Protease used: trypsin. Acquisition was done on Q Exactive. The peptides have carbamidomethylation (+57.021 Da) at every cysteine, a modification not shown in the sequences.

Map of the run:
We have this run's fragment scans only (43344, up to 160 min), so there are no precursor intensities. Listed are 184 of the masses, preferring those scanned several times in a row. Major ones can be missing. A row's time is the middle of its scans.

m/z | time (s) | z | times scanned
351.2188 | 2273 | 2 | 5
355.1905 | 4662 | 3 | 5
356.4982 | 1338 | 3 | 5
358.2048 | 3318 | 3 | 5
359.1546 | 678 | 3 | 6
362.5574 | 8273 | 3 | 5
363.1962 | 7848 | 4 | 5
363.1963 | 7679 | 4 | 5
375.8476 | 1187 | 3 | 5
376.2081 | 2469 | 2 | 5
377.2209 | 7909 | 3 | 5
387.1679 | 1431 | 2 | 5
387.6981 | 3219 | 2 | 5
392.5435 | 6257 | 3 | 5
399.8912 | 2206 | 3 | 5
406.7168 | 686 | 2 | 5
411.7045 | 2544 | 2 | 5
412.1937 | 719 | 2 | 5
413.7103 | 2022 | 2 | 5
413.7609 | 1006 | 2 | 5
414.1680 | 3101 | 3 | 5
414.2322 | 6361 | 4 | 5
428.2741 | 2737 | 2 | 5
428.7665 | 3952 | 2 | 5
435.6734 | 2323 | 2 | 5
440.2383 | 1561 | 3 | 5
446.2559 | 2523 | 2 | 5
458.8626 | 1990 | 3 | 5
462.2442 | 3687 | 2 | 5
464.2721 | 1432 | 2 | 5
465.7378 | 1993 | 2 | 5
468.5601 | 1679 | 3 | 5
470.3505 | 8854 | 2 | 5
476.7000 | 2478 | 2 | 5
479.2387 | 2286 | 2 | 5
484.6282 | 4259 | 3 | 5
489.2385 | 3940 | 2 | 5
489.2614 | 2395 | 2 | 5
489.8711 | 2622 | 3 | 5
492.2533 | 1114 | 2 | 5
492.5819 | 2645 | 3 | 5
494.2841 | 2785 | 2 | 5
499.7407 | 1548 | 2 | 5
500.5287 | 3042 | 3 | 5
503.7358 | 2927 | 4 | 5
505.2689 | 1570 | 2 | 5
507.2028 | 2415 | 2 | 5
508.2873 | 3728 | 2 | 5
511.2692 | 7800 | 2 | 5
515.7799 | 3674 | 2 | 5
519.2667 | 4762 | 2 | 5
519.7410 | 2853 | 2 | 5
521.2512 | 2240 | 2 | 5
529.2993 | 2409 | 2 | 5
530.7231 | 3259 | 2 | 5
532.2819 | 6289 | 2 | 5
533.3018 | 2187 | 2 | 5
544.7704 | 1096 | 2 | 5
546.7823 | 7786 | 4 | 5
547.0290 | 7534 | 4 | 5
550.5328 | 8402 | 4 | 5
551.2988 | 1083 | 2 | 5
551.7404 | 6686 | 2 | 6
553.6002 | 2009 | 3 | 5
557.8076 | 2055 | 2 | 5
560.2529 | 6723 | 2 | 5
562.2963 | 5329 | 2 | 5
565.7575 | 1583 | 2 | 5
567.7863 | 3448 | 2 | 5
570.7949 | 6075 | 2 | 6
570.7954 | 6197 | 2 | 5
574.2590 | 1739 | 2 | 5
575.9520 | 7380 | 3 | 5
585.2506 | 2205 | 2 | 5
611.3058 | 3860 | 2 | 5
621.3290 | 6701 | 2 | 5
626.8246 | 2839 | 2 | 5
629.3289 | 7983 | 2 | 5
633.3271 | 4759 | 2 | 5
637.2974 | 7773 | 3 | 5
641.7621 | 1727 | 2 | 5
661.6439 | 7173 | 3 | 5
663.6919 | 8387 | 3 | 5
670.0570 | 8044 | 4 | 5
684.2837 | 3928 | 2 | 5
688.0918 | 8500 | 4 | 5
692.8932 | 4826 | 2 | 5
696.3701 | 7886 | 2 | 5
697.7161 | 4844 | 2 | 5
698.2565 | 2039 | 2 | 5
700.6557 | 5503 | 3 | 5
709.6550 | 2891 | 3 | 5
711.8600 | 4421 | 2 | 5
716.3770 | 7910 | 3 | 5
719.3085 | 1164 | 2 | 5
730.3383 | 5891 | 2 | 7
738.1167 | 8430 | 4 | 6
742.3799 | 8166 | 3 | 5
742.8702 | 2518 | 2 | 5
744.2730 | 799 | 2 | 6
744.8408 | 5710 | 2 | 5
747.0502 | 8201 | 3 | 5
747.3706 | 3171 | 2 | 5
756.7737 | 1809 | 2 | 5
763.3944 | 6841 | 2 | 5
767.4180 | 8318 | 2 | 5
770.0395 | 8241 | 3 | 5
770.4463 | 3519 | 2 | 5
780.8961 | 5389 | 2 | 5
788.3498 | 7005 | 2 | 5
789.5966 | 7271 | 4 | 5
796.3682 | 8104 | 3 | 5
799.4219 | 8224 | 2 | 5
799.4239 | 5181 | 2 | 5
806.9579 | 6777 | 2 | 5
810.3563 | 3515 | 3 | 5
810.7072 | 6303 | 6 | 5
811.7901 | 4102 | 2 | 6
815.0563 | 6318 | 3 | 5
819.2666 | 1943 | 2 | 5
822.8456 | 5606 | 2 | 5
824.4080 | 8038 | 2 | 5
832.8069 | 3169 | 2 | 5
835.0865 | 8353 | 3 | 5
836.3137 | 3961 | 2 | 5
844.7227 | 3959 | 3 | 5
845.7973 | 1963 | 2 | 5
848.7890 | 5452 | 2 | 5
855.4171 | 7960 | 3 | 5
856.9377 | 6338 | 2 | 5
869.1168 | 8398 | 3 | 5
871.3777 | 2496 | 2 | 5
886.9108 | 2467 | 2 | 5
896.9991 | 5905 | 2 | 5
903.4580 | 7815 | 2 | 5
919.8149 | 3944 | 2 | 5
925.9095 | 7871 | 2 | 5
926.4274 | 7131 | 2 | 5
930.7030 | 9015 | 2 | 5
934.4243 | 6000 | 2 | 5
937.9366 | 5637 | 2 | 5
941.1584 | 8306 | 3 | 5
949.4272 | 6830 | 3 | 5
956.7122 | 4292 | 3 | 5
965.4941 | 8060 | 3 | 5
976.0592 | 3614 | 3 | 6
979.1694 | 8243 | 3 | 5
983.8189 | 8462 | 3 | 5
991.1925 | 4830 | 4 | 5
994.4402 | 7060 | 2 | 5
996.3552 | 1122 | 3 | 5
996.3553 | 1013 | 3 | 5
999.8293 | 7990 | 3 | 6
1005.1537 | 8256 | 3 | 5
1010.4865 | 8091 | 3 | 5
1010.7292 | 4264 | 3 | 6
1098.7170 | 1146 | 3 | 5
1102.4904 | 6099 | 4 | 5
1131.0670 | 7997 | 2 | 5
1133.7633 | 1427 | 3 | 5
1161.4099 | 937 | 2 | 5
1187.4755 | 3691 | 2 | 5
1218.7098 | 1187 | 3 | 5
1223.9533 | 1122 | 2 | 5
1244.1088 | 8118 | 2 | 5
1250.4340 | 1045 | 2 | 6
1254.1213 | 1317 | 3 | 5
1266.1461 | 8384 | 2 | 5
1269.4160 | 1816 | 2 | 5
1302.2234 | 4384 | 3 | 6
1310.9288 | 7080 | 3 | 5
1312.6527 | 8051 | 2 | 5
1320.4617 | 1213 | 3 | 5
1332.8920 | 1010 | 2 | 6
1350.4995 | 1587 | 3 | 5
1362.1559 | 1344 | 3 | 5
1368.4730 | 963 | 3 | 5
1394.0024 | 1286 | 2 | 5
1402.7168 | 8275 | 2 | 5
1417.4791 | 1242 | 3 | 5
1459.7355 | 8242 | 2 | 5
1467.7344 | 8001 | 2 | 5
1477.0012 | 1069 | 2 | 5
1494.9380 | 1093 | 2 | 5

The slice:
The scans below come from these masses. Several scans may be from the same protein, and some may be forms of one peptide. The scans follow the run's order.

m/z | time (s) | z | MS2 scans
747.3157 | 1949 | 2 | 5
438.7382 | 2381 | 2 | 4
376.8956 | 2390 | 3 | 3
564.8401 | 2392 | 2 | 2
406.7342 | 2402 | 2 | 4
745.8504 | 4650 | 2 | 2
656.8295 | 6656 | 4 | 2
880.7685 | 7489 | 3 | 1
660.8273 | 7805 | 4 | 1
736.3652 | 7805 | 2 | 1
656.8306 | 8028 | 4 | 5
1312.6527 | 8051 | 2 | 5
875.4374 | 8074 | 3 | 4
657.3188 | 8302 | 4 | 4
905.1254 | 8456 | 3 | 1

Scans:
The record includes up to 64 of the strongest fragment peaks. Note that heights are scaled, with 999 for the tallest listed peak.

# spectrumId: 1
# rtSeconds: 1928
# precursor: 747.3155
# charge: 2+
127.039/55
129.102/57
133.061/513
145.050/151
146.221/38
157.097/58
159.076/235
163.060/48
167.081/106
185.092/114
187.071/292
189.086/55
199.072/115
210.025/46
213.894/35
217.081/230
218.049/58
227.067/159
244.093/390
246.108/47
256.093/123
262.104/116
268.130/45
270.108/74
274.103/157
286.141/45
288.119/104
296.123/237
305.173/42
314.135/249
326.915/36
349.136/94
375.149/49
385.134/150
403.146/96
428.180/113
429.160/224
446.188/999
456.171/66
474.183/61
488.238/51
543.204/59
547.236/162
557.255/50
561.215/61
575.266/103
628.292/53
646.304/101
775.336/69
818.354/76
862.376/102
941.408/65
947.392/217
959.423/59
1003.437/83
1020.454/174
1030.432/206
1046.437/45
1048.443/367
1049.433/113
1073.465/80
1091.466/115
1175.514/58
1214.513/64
Shortlist:
- DASEASKEETPSEN [0.99]
Fragment assignments: 133.061 y1, 157.097 int(PS-CO), 159.076 a2, 167.081 int(PS-H2O), 185.092 int(PS), 187.071 b2, 189.086 int(SE-CO), 199.072 int(SE-H2O), 217.081 int(SE), 244.093 y2-H2O, 246.108 a3, 256.093 b3-H2O, 262.104 y2, 268.130 int(TPS-H2O), 270.108 int(ASE-H2O), 274.103 b3, 286.141 int(TPS), 288.119 int(ASE), 296.123 int(PSE-H2O), 314.135 int(PSE), 349.136 y3, 375.149 a4, 385.134 b4-H2O, 403.146 b4, 428.180 y4-H2O, 429.160 y4-NH3, 446.188 y4, 456.171 b5-H2O, 474.183 b5, 488.238 int(KEET), 543.204 b6-H2O, 547.236 y5, 561.215 b6, 818.354 b8, 947.392 b9, 1020.454 y9, 1030.432 b10-H2O, 1048.443 b10, 1073.465 y10-H2O, 1214.513 b12-H2O

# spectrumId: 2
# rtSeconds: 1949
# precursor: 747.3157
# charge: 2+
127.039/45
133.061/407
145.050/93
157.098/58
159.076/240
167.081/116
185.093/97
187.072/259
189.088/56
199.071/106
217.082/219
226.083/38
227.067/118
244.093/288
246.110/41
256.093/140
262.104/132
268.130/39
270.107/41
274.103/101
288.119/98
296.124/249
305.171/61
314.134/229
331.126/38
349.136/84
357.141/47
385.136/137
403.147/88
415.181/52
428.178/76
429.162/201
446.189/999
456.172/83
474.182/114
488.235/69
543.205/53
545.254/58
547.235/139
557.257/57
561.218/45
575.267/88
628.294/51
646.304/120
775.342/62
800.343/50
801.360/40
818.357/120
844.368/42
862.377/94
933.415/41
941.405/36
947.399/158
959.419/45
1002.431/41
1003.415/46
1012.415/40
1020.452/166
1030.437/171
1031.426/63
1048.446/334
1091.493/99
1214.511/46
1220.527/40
Same precursor as scan 1 and at about the same time. Shared peaks include scan 1's b9, b10, y1, y2, y3, y4, y5 and y9.
Shortlist:
- DASEASKEETPSEN [0.99]
Fragment assignments: 133.061 y1, 157.098 int(PS-CO), 159.076 a2, 167.081 int(PS-H2O), 185.093 int(PS), 187.072 b2, 189.088 int(SE-CO), 199.071 int(SE-H2O), 217.082 int(SE), 244.093 y2-H2O, 246.110 a3, 256.093 b3-H2O, 262.104 y2, 270.107 int(ASE-H2O), 274.103 b3, 288.119 int(ASE), 296.124 int(PSE-H2O), 314.134 int(PSE), 331.126 y3-H2O, 349.136 y3, 385.136 b4-H2O, 403.147 b4, 415.181 int(ETPS), 428.178 y4-H2O, 429.162 y4-NH3, 446.189 y4, 456.172 b5-H2O, 474.182 b5, 488.235 int(KEET), 543.205 b6-H2O, 547.235 y5, 561.218 b6, 800.343 b8-H2O, 818.357 b8, 933.415 y8, 947.399 b9, 1002.431 y9-H2O, 1003.415 y9-NH3, 1020.452 y9, 1030.437 b10-H2O, 1031.426 b10-NH3, 1048.446 b10, 1091.493 y10, 1214.511 b12-H2O, 1220.527 y11

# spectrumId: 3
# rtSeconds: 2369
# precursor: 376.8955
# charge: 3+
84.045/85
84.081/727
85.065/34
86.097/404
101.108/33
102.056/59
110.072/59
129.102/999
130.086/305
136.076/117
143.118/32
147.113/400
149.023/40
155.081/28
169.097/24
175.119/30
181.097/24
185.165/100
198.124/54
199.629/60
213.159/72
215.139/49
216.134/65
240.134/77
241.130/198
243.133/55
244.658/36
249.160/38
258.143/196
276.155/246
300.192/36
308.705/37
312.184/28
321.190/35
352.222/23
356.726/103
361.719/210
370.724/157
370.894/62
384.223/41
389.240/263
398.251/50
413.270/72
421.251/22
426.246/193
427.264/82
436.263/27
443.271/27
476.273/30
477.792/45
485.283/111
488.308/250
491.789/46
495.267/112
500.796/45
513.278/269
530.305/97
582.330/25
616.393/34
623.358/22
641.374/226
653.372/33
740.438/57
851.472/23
Shortlist:
- TRPASKVIEK [0.99]
Fragment assignments: 84.045 imm. E-H2O, 84.081 imm. K-NH3, 86.097 imm. L/I, 101.108 imm. K, 102.056 imm. E, 129.102 y1-H2O, 130.086 y1-NH3, 147.113 y1, 169.097 int(PA), 185.165 int(VI-CO), 198.124 int(SK-H2O), 213.159 int(VI), 215.139 int(IE-CO), 216.134 int(SK), 241.130 b2-NH3, 243.133 int(IE), 244.658 y4²⁺, 258.143 y2-H2O, 276.155 y2, 300.192 y5-NH3²⁺, 308.705 y5²⁺, 312.184 b6-H2O²⁺, 321.190 b6²⁺, 352.222 y6²⁺, 361.719 b7-H2O²⁺, 370.724 b7²⁺, 370.894 p-H2O³⁺, 384.223 int(PASK), 389.240 y3, 398.251 a4, 426.246 b4, 427.264 b8²⁺, 436.263 y8²⁺, 485.283 a5, 488.308 y4, 491.789 b9²⁺, 495.267 b5-H2O, 513.278 b5, 623.358 b6-H2O, 641.374 b6, 740.438 b7

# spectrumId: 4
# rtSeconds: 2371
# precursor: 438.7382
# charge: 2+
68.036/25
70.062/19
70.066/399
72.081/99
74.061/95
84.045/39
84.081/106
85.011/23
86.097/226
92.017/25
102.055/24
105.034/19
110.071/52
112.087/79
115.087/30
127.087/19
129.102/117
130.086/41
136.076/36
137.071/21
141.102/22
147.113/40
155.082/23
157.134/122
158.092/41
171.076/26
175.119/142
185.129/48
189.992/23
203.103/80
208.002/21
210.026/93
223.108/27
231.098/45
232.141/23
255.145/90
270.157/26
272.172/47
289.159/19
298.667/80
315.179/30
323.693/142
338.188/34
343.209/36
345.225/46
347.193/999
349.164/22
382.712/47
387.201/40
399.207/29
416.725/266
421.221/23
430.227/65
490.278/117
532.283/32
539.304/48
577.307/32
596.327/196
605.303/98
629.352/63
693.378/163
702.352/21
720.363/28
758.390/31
Shortlist:
- TERFAPR [0.98]
Fragment assignments: 70.066 imm. P, 74.061 a1, 84.045 imm. E-H2O, 102.055 imm. E, 112.087 imm. R-NH3, 158.092 y1-NH3, 175.119 y1, 203.103 a2, 231.098 b2, 255.145 y2-NH3, 272.172 y2, 315.179 y5-NH3²⁺, 323.693 y5²⁺, 343.209 y3, 387.201 b3, 430.227 p-NH3²⁺, 490.278 y4, 577.307 a5, 605.303 b5, 629.352 y5-NH3, 702.352 b6, 758.390 y6-NH3

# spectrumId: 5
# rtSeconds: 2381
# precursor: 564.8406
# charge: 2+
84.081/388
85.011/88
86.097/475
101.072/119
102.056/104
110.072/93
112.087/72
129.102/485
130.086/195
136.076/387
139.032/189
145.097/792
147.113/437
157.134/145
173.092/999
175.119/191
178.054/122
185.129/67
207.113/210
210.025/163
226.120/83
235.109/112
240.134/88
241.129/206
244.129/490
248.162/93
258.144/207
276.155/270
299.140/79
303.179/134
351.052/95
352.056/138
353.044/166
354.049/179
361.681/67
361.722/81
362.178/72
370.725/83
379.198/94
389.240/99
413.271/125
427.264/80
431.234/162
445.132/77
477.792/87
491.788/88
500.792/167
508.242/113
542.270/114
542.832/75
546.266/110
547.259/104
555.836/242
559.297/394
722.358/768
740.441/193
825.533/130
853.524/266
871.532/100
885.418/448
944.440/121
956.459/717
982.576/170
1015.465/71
The same neutral mass as scan 3, at another charge and at about the same time. Shared peaks include that scan's b7, b7²⁺, b8²⁺, b9²⁺, y1, y2 and y3.
Shortlist:
- TRPASKVIEK [0.90]
Fragment assignments: 84.081 imm. K-NH3, 86.097 imm. L/I, 102.056 imm. E, 112.087 imm. R-NH3, 129.102 y1-H2O, 130.086 y1-NH3, 147.113 y1, 241.129 b2-NH3, 258.144 y2-H2O, 276.155 y2, 361.722 b7-H2O²⁺, 370.725 b7²⁺, 389.240 y3, 427.264 b8²⁺, 491.788 b9²⁺, 555.836 p-H2O²⁺, 740.441 b7, 825.533 a8, 853.524 b8, 871.532 y8, 982.576 b9
Likely also present: TAAYYQQGAR/2 at m/z 564.78, with 173.092 b2, 175.119 y1, 244.129 b3, 303.179 y3, 431.234 y4, 559.297 y5, 722.358 y6, 885.418 y7, 956.459 y8

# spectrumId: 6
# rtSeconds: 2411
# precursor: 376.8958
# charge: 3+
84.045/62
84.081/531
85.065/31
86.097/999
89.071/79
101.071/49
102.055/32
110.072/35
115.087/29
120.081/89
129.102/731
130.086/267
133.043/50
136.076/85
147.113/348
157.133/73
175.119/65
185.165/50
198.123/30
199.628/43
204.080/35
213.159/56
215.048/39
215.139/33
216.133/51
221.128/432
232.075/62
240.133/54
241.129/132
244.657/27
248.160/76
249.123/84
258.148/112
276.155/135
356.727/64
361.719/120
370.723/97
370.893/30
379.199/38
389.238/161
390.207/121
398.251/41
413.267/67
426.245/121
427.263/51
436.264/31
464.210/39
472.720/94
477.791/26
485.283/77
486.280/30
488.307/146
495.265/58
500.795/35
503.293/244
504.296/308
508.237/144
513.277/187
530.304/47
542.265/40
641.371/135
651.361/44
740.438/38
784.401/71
Same precursor as scan 3. Recurring here: scan 3's b7²⁺, b8²⁺, y1, y2, y3, y4, y4²⁺ and y8²⁺.
Shortlist:
- TRPASKVIEK [0.99]
Fragment assignments: 84.045 imm. E-H2O, 84.081 imm. K-NH3, 86.097 imm. L/I, 102.055 imm. E, 129.102 y1-H2O, 130.086 y1-NH3, 147.113 y1, 185.165 int(VI-CO), 198.123 int(SK-H2O), 213.159 int(VI), 216.133 int(SK), 241.129 b2-NH3, 244.657 y4²⁺, 276.155 y2, 361.719 b7-H2O²⁺, 370.723 b7²⁺, 370.893 p-H2O³⁺, 389.238 y3, 398.251 a4, 426.245 b4, 427.263 b8²⁺, 436.264 y8²⁺, 485.283 a5, 488.307 y4, 495.265 b5-H2O, 513.277 b5, 641.371 b6, 740.438 b7

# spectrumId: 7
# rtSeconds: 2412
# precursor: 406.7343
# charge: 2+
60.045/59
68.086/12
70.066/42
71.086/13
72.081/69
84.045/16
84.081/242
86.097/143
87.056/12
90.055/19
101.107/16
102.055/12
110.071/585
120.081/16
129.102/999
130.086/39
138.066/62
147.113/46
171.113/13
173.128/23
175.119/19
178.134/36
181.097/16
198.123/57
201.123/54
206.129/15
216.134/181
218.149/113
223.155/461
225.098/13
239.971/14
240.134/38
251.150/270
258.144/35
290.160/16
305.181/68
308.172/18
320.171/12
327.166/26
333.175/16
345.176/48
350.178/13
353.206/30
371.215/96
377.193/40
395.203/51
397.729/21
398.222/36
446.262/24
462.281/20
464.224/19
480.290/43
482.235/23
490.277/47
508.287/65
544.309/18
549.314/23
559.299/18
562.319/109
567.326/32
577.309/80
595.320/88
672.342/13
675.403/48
Shortlist:
- HIGSLSKA [0.99]
Fragment assignments: 60.045 imm. S, 84.081 imm. K-NH3, 86.097 imm. L/I, 90.055 y1, 101.107 imm. K, 110.071 imm. H, 171.113 int(IG), 198.123 int(SK-H2O), 201.123 y2-NH3, 216.134 int(SK), 218.149 y2, 223.155 a2, 240.134 int(IGS-H2O), 251.150 b2, 258.144 int(IGS), 290.160 b3-H2O, 305.181 y3, 308.172 b3, 345.176 int(GSLS), 353.206 b7-H2O²⁺, 377.193 b4-H2O, 395.203 b4, 397.729 p-H2O²⁺, 398.222 p-NH3²⁺, 480.290 a5, 490.277 b5-H2O, 508.287 b5, 544.309 y6-H2O, 562.319 y6, 567.326 a6, 577.309 b6-H2O, 595.320 b6, 675.403 y7

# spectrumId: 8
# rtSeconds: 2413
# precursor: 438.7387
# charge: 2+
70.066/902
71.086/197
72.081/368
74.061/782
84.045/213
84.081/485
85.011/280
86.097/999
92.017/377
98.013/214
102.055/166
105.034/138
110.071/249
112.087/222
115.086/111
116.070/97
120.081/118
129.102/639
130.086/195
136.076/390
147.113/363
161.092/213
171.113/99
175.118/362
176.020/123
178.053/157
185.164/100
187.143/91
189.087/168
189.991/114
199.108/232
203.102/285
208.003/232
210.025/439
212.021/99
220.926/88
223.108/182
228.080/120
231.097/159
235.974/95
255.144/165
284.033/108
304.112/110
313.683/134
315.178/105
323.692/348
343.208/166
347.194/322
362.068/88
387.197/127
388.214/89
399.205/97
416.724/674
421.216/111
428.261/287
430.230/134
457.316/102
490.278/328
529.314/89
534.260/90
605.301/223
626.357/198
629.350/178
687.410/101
The same precursor as scan 4. The peaks in common include that scan's b2, b3, b5, y1, y3, y4 and y5²⁺.
Shortlist:
- TERFAPR [0.99]
Fragment assignments: 70.066 imm. P, 74.061 a1, 84.045 imm. E-H2O, 102.055 imm. E, 112.087 imm. R-NH3, 120.081 imm. F, 175.118 y1, 203.102 a2, 231.097 b2, 255.144 y2-NH3, 315.178 y5-NH3²⁺, 323.692 y5²⁺, 343.208 y3, 387.197 b3, 388.214 y6²⁺, 490.278 y4, 534.260 b4, 605.301 b5, 629.350 y5-NH3

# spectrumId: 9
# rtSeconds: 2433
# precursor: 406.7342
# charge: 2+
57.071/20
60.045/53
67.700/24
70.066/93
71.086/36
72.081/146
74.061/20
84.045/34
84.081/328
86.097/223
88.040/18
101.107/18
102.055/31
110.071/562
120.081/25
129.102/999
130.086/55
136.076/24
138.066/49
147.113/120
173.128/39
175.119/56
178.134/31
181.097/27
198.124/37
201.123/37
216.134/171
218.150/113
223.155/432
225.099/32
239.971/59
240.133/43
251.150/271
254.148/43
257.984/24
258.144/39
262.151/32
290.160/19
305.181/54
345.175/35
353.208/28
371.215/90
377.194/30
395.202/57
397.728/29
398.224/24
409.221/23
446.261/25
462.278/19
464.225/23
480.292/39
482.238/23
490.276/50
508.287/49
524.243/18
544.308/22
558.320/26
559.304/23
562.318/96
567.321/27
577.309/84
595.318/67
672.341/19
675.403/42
Same precursor as scan 7 and at about the same time. The peaks in common include that scan's b2, b4, b5, b6, y2, y3, y6 and y7.
Shortlist:
- HIGSLSKA [0.75]
- HLKESAK [0.20]
Different peptides fit this precursor.
Fragment assignments (top candidate): 60.045 imm. S, 84.081 imm. K-NH3, 86.097 imm. L/I, 101.107 imm. K, 110.071 imm. H, 198.124 int(SK-H2O), 201.123 y2-NH3, 216.134 int(SK), 218.150 y2, 223.155 a2, 240.133 int(IGS-H2O), 251.150 b2, 258.144 int(IGS), 290.160 b3-H2O, 305.181 y3, 345.175 int(GSLS), 353.208 b7-H2O²⁺, 377.194 b4-H2O, 395.202 b4, 397.728 p-H2O²⁺, 398.224 p-NH3²⁺, 480.292 a5, 490.276 b5-H2O, 508.287 b5, 544.308 y6-H2O, 562.318 y6, 567.321 a6, 577.309 b6-H2O, 595.318 b6, 675.403 y7

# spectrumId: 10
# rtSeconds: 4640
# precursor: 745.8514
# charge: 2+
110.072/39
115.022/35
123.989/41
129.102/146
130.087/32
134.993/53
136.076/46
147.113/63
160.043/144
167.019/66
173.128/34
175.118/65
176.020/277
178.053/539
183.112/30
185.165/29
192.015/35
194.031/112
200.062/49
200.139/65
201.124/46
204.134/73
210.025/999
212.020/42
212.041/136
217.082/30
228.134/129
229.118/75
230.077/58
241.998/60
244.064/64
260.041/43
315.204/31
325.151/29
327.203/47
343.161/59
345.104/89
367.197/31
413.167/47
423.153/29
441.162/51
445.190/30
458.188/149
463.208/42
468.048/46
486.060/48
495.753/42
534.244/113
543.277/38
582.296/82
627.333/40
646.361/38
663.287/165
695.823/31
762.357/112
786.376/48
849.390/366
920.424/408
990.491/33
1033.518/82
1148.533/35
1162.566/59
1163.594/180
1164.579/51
Shortlist:
- LDNDLASVEACQR [0.99]
Fragment assignments: 175.118 y1, 201.124 a2, 229.118 b2, 325.151 b3-H2O, 343.161 b3, 345.104 int(DND), 441.162 b4-NH3, 458.188 b4, 463.208 y3, 534.244 y4, 663.287 y5, 762.357 y6, 849.390 y7, 920.424 y8, 1148.533 y10

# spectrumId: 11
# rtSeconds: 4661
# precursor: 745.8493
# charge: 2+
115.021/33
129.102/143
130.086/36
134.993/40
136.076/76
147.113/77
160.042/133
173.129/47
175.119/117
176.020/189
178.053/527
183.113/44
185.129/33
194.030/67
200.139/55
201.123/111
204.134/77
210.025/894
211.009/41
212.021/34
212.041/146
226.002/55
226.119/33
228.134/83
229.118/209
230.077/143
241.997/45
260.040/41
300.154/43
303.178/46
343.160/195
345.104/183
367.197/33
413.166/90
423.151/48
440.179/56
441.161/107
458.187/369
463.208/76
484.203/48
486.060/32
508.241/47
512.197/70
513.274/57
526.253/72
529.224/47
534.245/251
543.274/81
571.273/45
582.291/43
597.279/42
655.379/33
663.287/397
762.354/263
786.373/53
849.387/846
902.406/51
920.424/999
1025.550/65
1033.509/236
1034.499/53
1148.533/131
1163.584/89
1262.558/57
Same precursor as scan 10 and at about the same time. Recurring here: that scan's y1, y3, y4, y5, y6, y7, y8 and y10.
Shortlist:
- LDNDLASVEACQR [0.99]
Fragment assignments: 175.119 y1, 185.129 int(LA), 201.123 a2, 229.118 b2, 230.077 int(DN), 300.154 int(DLA), 303.178 y2, 343.160 b3, 345.104 int(DND), 440.179 b4-H2O, 441.161 b4-NH3, 458.187 b4, 463.208 y3, 534.245 y4, 543.274 a5, 571.273 b5, 663.287 y5, 762.354 y6, 849.387 y7, 902.406 y8-H2O, 920.424 y8, 1033.509 y9, 1148.533 y10

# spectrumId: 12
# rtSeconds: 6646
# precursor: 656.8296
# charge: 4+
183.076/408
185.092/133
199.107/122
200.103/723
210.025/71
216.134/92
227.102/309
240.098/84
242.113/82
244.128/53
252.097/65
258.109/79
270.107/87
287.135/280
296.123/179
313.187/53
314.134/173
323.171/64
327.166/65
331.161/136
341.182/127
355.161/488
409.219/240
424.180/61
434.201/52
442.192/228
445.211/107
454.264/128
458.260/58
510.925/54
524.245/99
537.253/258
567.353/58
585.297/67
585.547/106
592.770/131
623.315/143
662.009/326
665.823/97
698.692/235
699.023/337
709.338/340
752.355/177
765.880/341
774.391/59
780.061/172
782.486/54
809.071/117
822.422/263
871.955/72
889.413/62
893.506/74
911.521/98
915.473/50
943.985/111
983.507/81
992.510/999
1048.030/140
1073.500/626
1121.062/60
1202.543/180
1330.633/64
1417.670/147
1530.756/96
Shortlist:
- AQSPEQPGSVILSKEPSHEVDFSR [0.99]
Fragment assignments: 183.076 b2-NH3, 185.092 int(SP), 199.107 int(PE-CO), 200.103 b2, 216.134 int(SK), 227.102 int(PE), 240.098 int(EQ-H2O), 242.113 int(PGS), 244.128 int(GSV), 258.109 int(EQ), 270.107 b3-NH3, 287.135 b3, 296.123 int(SPE-H2O), 314.134 int(SPE), 341.182 int(PGSV), 355.161 int(PEQ), 409.219 y3, 442.192 int(QSPE), 445.211 y7²⁺, 454.264 int(PGSVI), 458.260 int(LSKE), 510.925 y13³⁺, 524.245 y4, 537.253 y9²⁺, 567.353 int(PGSVIL), 585.297 y21⁴⁺, 585.547 y21⁴⁺ iso1, 592.770 y10-H2O²⁺, 623.315 y5, 662.009 y18³⁺, 665.823 y11²⁺, 709.338 y12²⁺, 752.355 y6, 765.880 y13²⁺, 780.061 y21³⁺, 809.071 y22³⁺, 822.422 y14²⁺, 871.955 y15²⁺, 889.413 y7, 915.473 y16²⁺, 943.985 y17²⁺, 983.507 y18-H2O²⁺, 992.510 y18²⁺, 1048.030 y19-NH3²⁺, 1073.500 y9, 1121.062 y20²⁺, 1202.543 y10, 1330.633 y11, 1417.670 y12, 1530.756 y13

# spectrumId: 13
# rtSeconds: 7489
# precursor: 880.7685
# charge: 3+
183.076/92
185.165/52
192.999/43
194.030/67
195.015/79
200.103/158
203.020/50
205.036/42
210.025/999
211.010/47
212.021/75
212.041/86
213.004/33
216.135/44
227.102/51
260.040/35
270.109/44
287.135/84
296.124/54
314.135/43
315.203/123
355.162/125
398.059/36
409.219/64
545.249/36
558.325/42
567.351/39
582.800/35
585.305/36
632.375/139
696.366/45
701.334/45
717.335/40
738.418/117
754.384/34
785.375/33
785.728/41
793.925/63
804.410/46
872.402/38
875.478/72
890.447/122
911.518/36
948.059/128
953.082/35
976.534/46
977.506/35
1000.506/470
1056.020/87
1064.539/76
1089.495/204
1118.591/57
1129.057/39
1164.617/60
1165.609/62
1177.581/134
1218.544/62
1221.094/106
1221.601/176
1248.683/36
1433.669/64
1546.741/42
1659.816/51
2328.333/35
Shortlist:
- AQSPEQPGSVILSKEPSH[+15.9949]EVDFSR [0.25]
- AQSPEQPGSVILSKEP[+15.9949]SHEVDFSR [0.15]
Localization is not certain.
Fragment assignments (top candidate): 183.076 b2-NH3, 200.103 b2, 270.109 b3-NH3, 287.135 b3, 296.124 int(SPE-H2O), 314.135 int(SPE), 355.162 int(PEQ), 409.219 y3, 545.249 y9²⁺, 567.351 int(PGSVIL), 717.335 y12²⁺, 1000.506 y18²⁺, 1056.020 y19-NH3²⁺, 1064.539 y19²⁺, 1089.495 y9, 1129.057 y20²⁺, 1177.581 y21²⁺, 1218.544 y10, 1221.094 y22²⁺, 1221.601 y22²⁺ iso1, 1433.669 y12, 1546.741 y13, 1659.816 y14

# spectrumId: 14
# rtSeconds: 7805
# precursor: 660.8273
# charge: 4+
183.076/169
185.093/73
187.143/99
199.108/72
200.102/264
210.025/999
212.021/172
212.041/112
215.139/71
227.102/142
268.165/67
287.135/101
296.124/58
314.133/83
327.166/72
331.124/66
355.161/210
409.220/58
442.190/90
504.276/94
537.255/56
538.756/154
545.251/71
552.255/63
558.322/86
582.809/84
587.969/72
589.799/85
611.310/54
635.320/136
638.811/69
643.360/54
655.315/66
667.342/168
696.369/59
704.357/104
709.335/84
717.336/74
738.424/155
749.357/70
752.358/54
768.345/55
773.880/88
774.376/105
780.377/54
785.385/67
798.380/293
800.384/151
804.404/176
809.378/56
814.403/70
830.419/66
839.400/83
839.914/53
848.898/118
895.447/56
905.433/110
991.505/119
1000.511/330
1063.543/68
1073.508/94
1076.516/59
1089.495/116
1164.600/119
Shortlist:
- AQSPEQPGSVILSKEPSH[+15.9949]EVDFSR [0.25]
- AQSPEQPGSVILSKEP[+15.9949]SHEVDFSR [0.10]
Localization is not certain.
Fragment assignments (top candidate): 183.076 b2-NH3, 200.102 b2, 287.135 b3, 296.124 int(SPE-H2O), 314.133 int(SPE), 355.161 int(PEQ), 409.220 y3, 442.190 int(QSPE), 545.251 y9²⁺, 667.342 y18³⁺, 717.336 y12²⁺, 752.358 y6, 773.880 y13²⁺, 774.376 y13²⁺ iso1, 785.385 y21³⁺, 814.403 y22³⁺, 830.419 y14²⁺, 991.505 y18-H2O²⁺, 1000.511 y18²⁺, 1089.495 y9

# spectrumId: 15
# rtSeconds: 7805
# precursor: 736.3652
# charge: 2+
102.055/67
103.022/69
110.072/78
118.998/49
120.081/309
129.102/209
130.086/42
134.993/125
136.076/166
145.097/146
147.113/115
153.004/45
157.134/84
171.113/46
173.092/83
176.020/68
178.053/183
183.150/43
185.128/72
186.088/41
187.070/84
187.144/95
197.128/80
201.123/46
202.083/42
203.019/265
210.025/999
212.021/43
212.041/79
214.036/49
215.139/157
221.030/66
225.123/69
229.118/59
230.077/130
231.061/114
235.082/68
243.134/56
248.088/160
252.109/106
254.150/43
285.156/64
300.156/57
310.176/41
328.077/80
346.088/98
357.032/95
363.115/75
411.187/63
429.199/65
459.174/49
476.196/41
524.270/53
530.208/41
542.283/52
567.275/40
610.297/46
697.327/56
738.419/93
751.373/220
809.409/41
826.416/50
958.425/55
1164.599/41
Shortlist:
- EIEGIGQVVALDND [0.99]
Fragment assignments: 102.055 a1, 215.139 a2, 225.123 b2-H2O, 230.077 y2-H2O, 231.061 y2-NH3, 243.134 b2, 248.088 y2, 285.156 int(GQV), 300.156 int(IEG), 346.088 y3-NH3, 363.115 y3, 411.187 b4-H2O, 429.199 b4, 459.174 y4-NH3, 476.196 y4, 524.270 b5-H2O, 530.208 y5-NH3, 542.283 b5, 809.409 b8-NH3

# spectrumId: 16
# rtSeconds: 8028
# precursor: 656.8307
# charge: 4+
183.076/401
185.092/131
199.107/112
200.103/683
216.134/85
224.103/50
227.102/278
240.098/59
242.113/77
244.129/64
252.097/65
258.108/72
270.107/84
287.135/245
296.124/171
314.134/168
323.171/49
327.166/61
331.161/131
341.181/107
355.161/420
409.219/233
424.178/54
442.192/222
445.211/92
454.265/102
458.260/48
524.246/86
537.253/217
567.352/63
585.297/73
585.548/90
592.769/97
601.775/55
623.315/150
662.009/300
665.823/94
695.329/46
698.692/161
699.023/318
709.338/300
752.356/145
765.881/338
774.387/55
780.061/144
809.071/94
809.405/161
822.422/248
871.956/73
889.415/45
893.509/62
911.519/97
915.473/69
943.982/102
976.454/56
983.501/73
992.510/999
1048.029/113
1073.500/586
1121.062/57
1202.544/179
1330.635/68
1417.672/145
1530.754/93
The same precursor as scan 12, but 23 min later. Shared peaks include that scan's y16²⁺, y17²⁺, y18²⁺, y18³⁺, y20²⁺, y21³⁺, y21⁴⁺ and y22³⁺.
Shortlist:
- AQSPEQPGSVILSKEPSHEVDFSR [0.99]
Fragment assignments: 183.076 b2-NH3, 185.092 int(SP), 199.107 int(PE-CO), 200.103 b2, 216.134 int(SK), 224.103 int(PGS-H2O), 227.102 int(PE), 240.098 int(EQ-H2O), 242.113 int(PGS), 244.129 int(GSV), 258.108 int(EQ), 270.107 b3-NH3, 287.135 b3, 296.124 int(SPE-H2O), 314.134 int(SPE), 341.181 int(PGSV), 355.161 int(PEQ), 409.219 y3, 442.192 int(QSPE), 445.211 y7²⁺, 454.265 int(PGSVI), 458.260 int(LSKE), 524.246 y4, 537.253 y9²⁺, 567.352 int(PGSVIL), 585.297 y21⁴⁺, 585.548 y21⁴⁺ iso1, 592.769 y10-H2O²⁺, 601.775 y10²⁺, 623.315 y5, 662.009 y18³⁺, 665.823 y11²⁺, 709.338 y12²⁺, 752.356 y6, 765.881 y13²⁺, 780.061 y21³⁺, 809.071 y22³⁺, 809.405 y22³⁺ iso1, 822.422 y14²⁺, 871.956 y15²⁺, 889.415 y7, 915.473 y16²⁺, 943.982 y17²⁺, 976.454 y8, 983.501 y18-H2O²⁺, 992.510 y18²⁺, 1048.029 y19-NH3²⁺, 1073.500 y9, 1121.062 y20²⁺, 1202.544 y10, 1330.635 y11, 1417.672 y12, 1530.754 y13

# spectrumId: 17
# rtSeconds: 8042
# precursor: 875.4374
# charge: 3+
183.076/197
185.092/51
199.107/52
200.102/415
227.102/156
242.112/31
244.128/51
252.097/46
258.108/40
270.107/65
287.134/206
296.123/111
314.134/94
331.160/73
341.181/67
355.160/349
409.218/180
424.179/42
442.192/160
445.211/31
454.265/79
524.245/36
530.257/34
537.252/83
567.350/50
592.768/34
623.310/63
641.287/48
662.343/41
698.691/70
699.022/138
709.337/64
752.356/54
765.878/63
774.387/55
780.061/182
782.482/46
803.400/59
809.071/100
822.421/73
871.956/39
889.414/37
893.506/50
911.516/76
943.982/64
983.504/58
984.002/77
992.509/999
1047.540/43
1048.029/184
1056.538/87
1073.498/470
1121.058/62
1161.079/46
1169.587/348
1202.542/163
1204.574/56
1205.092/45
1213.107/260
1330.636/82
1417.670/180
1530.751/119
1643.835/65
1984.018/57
The same neutral mass as scan 12, in a different charge state, but 23 min later. The peaks in common include that scan's y13²⁺, y14²⁺, y15²⁺, y17²⁺, y18²⁺, y20²⁺, y21³⁺ and y22³⁺.
Shortlist:
- AQSPEQPGSVILSKEPSHEVDFSR [0.99]
Fragment assignments: 183.076 b2-NH3, 185.092 int(SP), 199.107 int(PE-CO), 200.102 b2, 227.102 int(PE), 242.112 int(PGS), 244.128 int(GSV), 258.108 int(EQ), 270.107 b3-NH3, 287.134 b3, 296.123 int(SPE-H2O), 314.134 int(SPE), 341.181 int(PGSV), 355.160 int(PEQ), 409.218 y3, 442.192 int(QSPE), 445.211 y7²⁺, 454.265 int(PGSVI), 524.245 y4, 537.252 y9²⁺, 567.350 int(PGSVIL), 592.768 y10-H2O²⁺, 623.310 y5, 641.287 b6, 709.337 y12²⁺, 752.356 y6, 765.878 y13²⁺, 780.061 y21³⁺, 809.071 y22³⁺, 822.421 y14²⁺, 871.956 y15²⁺, 889.414 y7, 943.982 y17²⁺, 983.504 y18-H2O²⁺, 984.002 y18-NH3²⁺, 992.509 y18²⁺, 1047.540 y19-H2O²⁺, 1048.029 y19-NH3²⁺, 1056.538 y19²⁺, 1073.498 y9, 1121.058 y20²⁺, 1161.079 y21-NH3²⁺, 1169.587 y21²⁺, 1202.542 y10, 1213.107 y22²⁺, 1330.636 y11, 1417.670 y12, 1530.751 y13, 1643.835 y14, 1984.018 y18

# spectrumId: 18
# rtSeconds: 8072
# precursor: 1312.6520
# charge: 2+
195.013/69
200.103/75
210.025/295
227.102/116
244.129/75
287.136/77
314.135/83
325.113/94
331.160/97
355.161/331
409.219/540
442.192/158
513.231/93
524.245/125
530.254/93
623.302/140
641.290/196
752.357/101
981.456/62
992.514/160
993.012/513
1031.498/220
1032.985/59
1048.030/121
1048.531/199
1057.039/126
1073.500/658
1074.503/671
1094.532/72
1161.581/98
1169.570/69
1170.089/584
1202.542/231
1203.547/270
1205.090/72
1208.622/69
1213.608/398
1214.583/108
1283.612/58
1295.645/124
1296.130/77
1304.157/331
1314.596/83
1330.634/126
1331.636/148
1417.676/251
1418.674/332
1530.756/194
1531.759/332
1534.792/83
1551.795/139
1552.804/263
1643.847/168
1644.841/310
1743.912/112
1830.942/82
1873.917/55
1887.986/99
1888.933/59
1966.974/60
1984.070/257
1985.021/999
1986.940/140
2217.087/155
Same neutral mass as scan 12, in a different charge state, but 24 min later. The peaks in common include scan 12's y5, y6, y9, y10, y11, y12, y13 and y18²⁺.
Shortlist:
- AQSPEQPGSVILSKEPSHEVDFSR [0.99]
Fragment assignments: 200.103 b2, 244.129 int(GSV), 287.136 b3, 314.135 int(SPE), 355.161 int(PEQ), 409.219 y3, 442.192 int(QSPE), 513.231 b5, 524.245 y4, 623.302 y5, 641.290 b6, 752.357 y6, 981.456 b10, 992.514 y18²⁺, 1048.030 y19-NH3²⁺, 1048.531 y19-NH3²⁺ iso1, 1073.500 y9, 1074.503 y9 iso1, 1094.532 b11, 1169.570 y21²⁺, 1202.542 y10, 1203.547 y10 iso1, 1304.157 p-NH3²⁺, 1330.634 y11, 1331.636 y11 iso1, 1417.676 y12, 1418.674 y12 iso1, 1530.756 y13, 1531.759 y13 iso1, 1534.792 b15-NH3, 1551.795 b15, 1643.847 y14, 1644.841 y14 iso1, 1966.974 y18-NH3

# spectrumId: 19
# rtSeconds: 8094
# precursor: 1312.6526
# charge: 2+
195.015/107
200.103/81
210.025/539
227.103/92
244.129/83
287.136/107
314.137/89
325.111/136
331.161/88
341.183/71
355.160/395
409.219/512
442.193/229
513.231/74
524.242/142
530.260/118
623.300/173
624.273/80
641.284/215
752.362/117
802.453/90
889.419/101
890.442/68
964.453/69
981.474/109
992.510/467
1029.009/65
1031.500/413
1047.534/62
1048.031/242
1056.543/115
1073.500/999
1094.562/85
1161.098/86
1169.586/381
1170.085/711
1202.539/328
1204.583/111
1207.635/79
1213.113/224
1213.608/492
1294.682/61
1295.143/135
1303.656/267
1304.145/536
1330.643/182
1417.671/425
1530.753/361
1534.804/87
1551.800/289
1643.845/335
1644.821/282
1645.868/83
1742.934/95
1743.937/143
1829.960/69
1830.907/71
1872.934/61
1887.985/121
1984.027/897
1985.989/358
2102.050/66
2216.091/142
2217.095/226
Same neutral mass as scan 17, at another charge. Recurring here: that scan's y12, y13, y14, y18, y18²⁺, y19²⁺, y21²⁺ and y22²⁺.
Shortlist:
- AQSPEQPGSVILSKEPSHEVDFSR [0.99]
Fragment assignments: 200.103 b2, 227.103 int(PE), 244.129 int(GSV), 287.136 b3, 314.137 int(SPE), 341.183 int(PGSV), 355.160 int(PEQ), 409.219 y3, 442.193 int(QSPE), 513.231 b5, 524.242 y4, 624.273 b6-NH3, 641.284 b6, 752.362 y6, 889.419 y7, 964.453 b10-NH3, 981.474 b10, 992.510 y18²⁺, 1047.534 y19-H2O²⁺, 1048.031 y19-NH3²⁺, 1056.543 y19²⁺, 1073.500 y9, 1094.562 b11, 1169.586 y21²⁺, 1170.085 y21²⁺ iso1, 1202.539 y10, 1204.583 y22-NH3²⁺, 1207.635 b12, 1213.113 y22²⁺, 1213.608 y22²⁺ iso1, 1294.682 b13, 1303.656 p-H2O²⁺, 1304.145 p-NH3²⁺, 1330.643 y11, 1417.671 y12, 1530.753 y13, 1534.804 b15-NH3, 1551.800 b15, 1643.845 y14, 1742.934 y15, 1743.937 y15 iso1, 1829.960 y16, 1872.934 b18, 1984.027 y18, 2216.091 b21, 2217.095 b21 iso1

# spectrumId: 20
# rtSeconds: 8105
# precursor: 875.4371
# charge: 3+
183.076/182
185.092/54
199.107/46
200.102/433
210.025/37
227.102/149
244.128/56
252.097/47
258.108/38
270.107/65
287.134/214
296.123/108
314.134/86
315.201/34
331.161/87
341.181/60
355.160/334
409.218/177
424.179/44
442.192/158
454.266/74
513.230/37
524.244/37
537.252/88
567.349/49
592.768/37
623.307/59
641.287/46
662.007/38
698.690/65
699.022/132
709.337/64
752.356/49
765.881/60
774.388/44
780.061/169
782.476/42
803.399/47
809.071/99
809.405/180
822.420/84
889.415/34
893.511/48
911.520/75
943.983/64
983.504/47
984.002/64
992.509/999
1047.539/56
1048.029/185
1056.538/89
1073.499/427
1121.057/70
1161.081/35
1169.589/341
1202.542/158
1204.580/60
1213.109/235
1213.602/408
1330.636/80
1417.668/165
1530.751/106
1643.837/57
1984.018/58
The same neutral mass as scan 18, in a different charge state. Recurring here: that scan's y9, y10, y11, y12, y13, y14, y18²⁺ and y21²⁺.
Shortlist:
- AQSPEQPGSVILSKEPSHEVDFSR [0.99]
Fragment assignments: 183.076 b2-NH3, 185.092 int(SP), 199.107 int(PE-CO), 200.102 b2, 227.102 int(PE), 244.128 int(GSV), 258.108 int(EQ), 270.107 b3-NH3, 287.134 b3, 296.123 int(SPE-H2O), 314.134 int(SPE), 341.181 int(PGSV), 355.160 int(PEQ), 409.218 y3, 442.192 int(QSPE), 454.266 int(PGSVI), 513.230 b5, 524.244 y4, 537.252 y9²⁺, 567.349 int(PGSVIL), 592.768 y10-H2O²⁺, 641.287 b6, 709.337 y12²⁺, 752.356 y6, 765.881 y13²⁺, 780.061 y21³⁺, 809.071 y22³⁺, 809.405 y22³⁺ iso1, 822.420 y14²⁺, 889.415 y7, 943.983 y17²⁺, 983.504 y18-H2O²⁺, 984.002 y18-NH3²⁺, 992.509 y18²⁺, 1047.539 y19-H2O²⁺, 1048.029 y19-NH3²⁺, 1056.538 y19²⁺, 1073.499 y9, 1121.057 y20²⁺, 1161.081 y21-NH3²⁺, 1169.589 y21²⁺, 1202.542 y10, 1204.580 y22-NH3²⁺, 1213.109 y22²⁺, 1213.602 y22²⁺ iso1, 1330.636 y11, 1417.668 y12, 1530.751 y13, 1643.837 y14, 1984.018 y18

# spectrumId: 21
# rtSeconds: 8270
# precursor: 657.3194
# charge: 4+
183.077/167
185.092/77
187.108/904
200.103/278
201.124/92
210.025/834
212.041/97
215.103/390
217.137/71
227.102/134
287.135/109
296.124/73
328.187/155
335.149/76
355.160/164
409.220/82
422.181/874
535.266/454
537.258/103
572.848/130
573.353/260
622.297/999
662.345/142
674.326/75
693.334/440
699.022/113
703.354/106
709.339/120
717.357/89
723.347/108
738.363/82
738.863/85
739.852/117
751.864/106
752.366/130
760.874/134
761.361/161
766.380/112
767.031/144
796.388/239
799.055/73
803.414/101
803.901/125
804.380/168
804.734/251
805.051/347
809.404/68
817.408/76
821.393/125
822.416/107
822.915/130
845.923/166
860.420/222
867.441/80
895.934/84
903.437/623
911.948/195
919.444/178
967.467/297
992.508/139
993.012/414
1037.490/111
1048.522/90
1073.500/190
Shortlist: no reliable match

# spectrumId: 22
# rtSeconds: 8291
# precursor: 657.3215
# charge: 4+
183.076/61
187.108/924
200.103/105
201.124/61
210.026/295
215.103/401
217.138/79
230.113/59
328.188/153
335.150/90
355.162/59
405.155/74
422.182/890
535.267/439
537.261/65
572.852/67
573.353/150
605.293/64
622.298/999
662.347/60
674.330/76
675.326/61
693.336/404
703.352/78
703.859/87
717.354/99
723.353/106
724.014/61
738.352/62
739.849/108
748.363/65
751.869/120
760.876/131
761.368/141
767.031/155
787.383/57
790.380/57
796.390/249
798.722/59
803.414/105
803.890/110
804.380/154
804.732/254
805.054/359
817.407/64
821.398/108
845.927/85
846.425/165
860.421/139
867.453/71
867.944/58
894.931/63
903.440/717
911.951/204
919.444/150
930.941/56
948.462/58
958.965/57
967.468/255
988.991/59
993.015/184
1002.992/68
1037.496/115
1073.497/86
Shortlist: no peptide assigned

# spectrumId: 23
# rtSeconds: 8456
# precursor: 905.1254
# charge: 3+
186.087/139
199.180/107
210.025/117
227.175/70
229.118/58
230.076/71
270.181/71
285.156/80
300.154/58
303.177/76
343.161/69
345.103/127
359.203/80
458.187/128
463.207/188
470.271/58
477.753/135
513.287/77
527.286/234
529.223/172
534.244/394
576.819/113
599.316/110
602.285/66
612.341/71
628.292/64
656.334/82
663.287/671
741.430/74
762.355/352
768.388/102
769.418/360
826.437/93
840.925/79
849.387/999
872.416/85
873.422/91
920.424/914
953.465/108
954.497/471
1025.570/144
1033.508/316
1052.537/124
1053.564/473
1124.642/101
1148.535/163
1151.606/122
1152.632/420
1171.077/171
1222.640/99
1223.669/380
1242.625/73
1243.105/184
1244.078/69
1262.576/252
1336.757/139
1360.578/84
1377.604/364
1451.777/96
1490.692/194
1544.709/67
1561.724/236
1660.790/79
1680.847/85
Compared with scan 10, this peptide measures about 1222.67 Da heavier. Shared peaks include scan 10's y3, y4, y5, y6, y7, y8 and y10. Shifted by that mass: that scan's b2 to 1451.777 (b14 here), b4 to 1680.847 (b16 here).
Shortlist:
- AREIEGIGQVVALDNDLASVEACQR [0.99]
Fragment assignments: 186.087 int(GQ), 229.118 int(LD), 230.076 int(DN), 270.181 int(VVA), 285.156 int(GQV), 300.154 int(IEG), 303.177 y2, 343.161 int(LDN), 345.103 int(DND), 458.187 int(LDND), 463.207 y3, 470.271 b4, 477.753 b9²⁺, 527.286 b10²⁺, 534.244 y4, 576.819 b11²⁺, 599.316 b5, 612.341 b12²⁺, 656.334 b6, 663.287 y5, 762.355 y6, 769.418 b7, 826.437 b8, 840.925 b16²⁺, 849.387 y7, 920.424 y8, 954.497 b9, 1025.570 a10, 1033.508 y9, 1053.564 b10, 1124.642 a11, 1148.535 y10, 1152.632 b11, 1223.669 b12, 1262.576 y11, 1336.757 b13, 1360.578 y12-NH3, 1377.604 y12, 1451.777 b14, 1490.692 y13, 1544.709 y14-NH3, 1561.724 y14, 1660.790 y15, 1680.847 b16

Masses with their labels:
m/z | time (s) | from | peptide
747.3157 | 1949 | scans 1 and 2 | DASEASKEETPSEN
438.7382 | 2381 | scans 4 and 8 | TERFAPR
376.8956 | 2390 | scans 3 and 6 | TRPASKVIEK
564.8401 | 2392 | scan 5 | TRPASKVIEK
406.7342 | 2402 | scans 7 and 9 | HIGSLSKA
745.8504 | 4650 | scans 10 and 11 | LDNDLASVEACQR
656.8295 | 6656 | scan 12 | AQSPEQPGSVILSKEPSHEVDFSR
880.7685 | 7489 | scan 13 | AQSPEQPGSVILSKEPSH[+15.9949]EVDFSR (only a guess)
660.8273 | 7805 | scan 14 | AQSPEQPGSVILSKEPSH[+15.9949]EVDFSR (only a guess)
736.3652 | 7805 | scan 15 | EIEGIGQVVALDND
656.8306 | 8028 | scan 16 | AQSPEQPGSVILSKEPSHEVDFSR
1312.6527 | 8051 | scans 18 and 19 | AQSPEQPGSVILSKEPSHEVDFSR
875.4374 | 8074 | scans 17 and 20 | AQSPEQPGSVILSKEPSHEVDFSR
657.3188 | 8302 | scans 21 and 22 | unlabelled
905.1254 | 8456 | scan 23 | AREIEGIGQVVALDNDLASVEACQR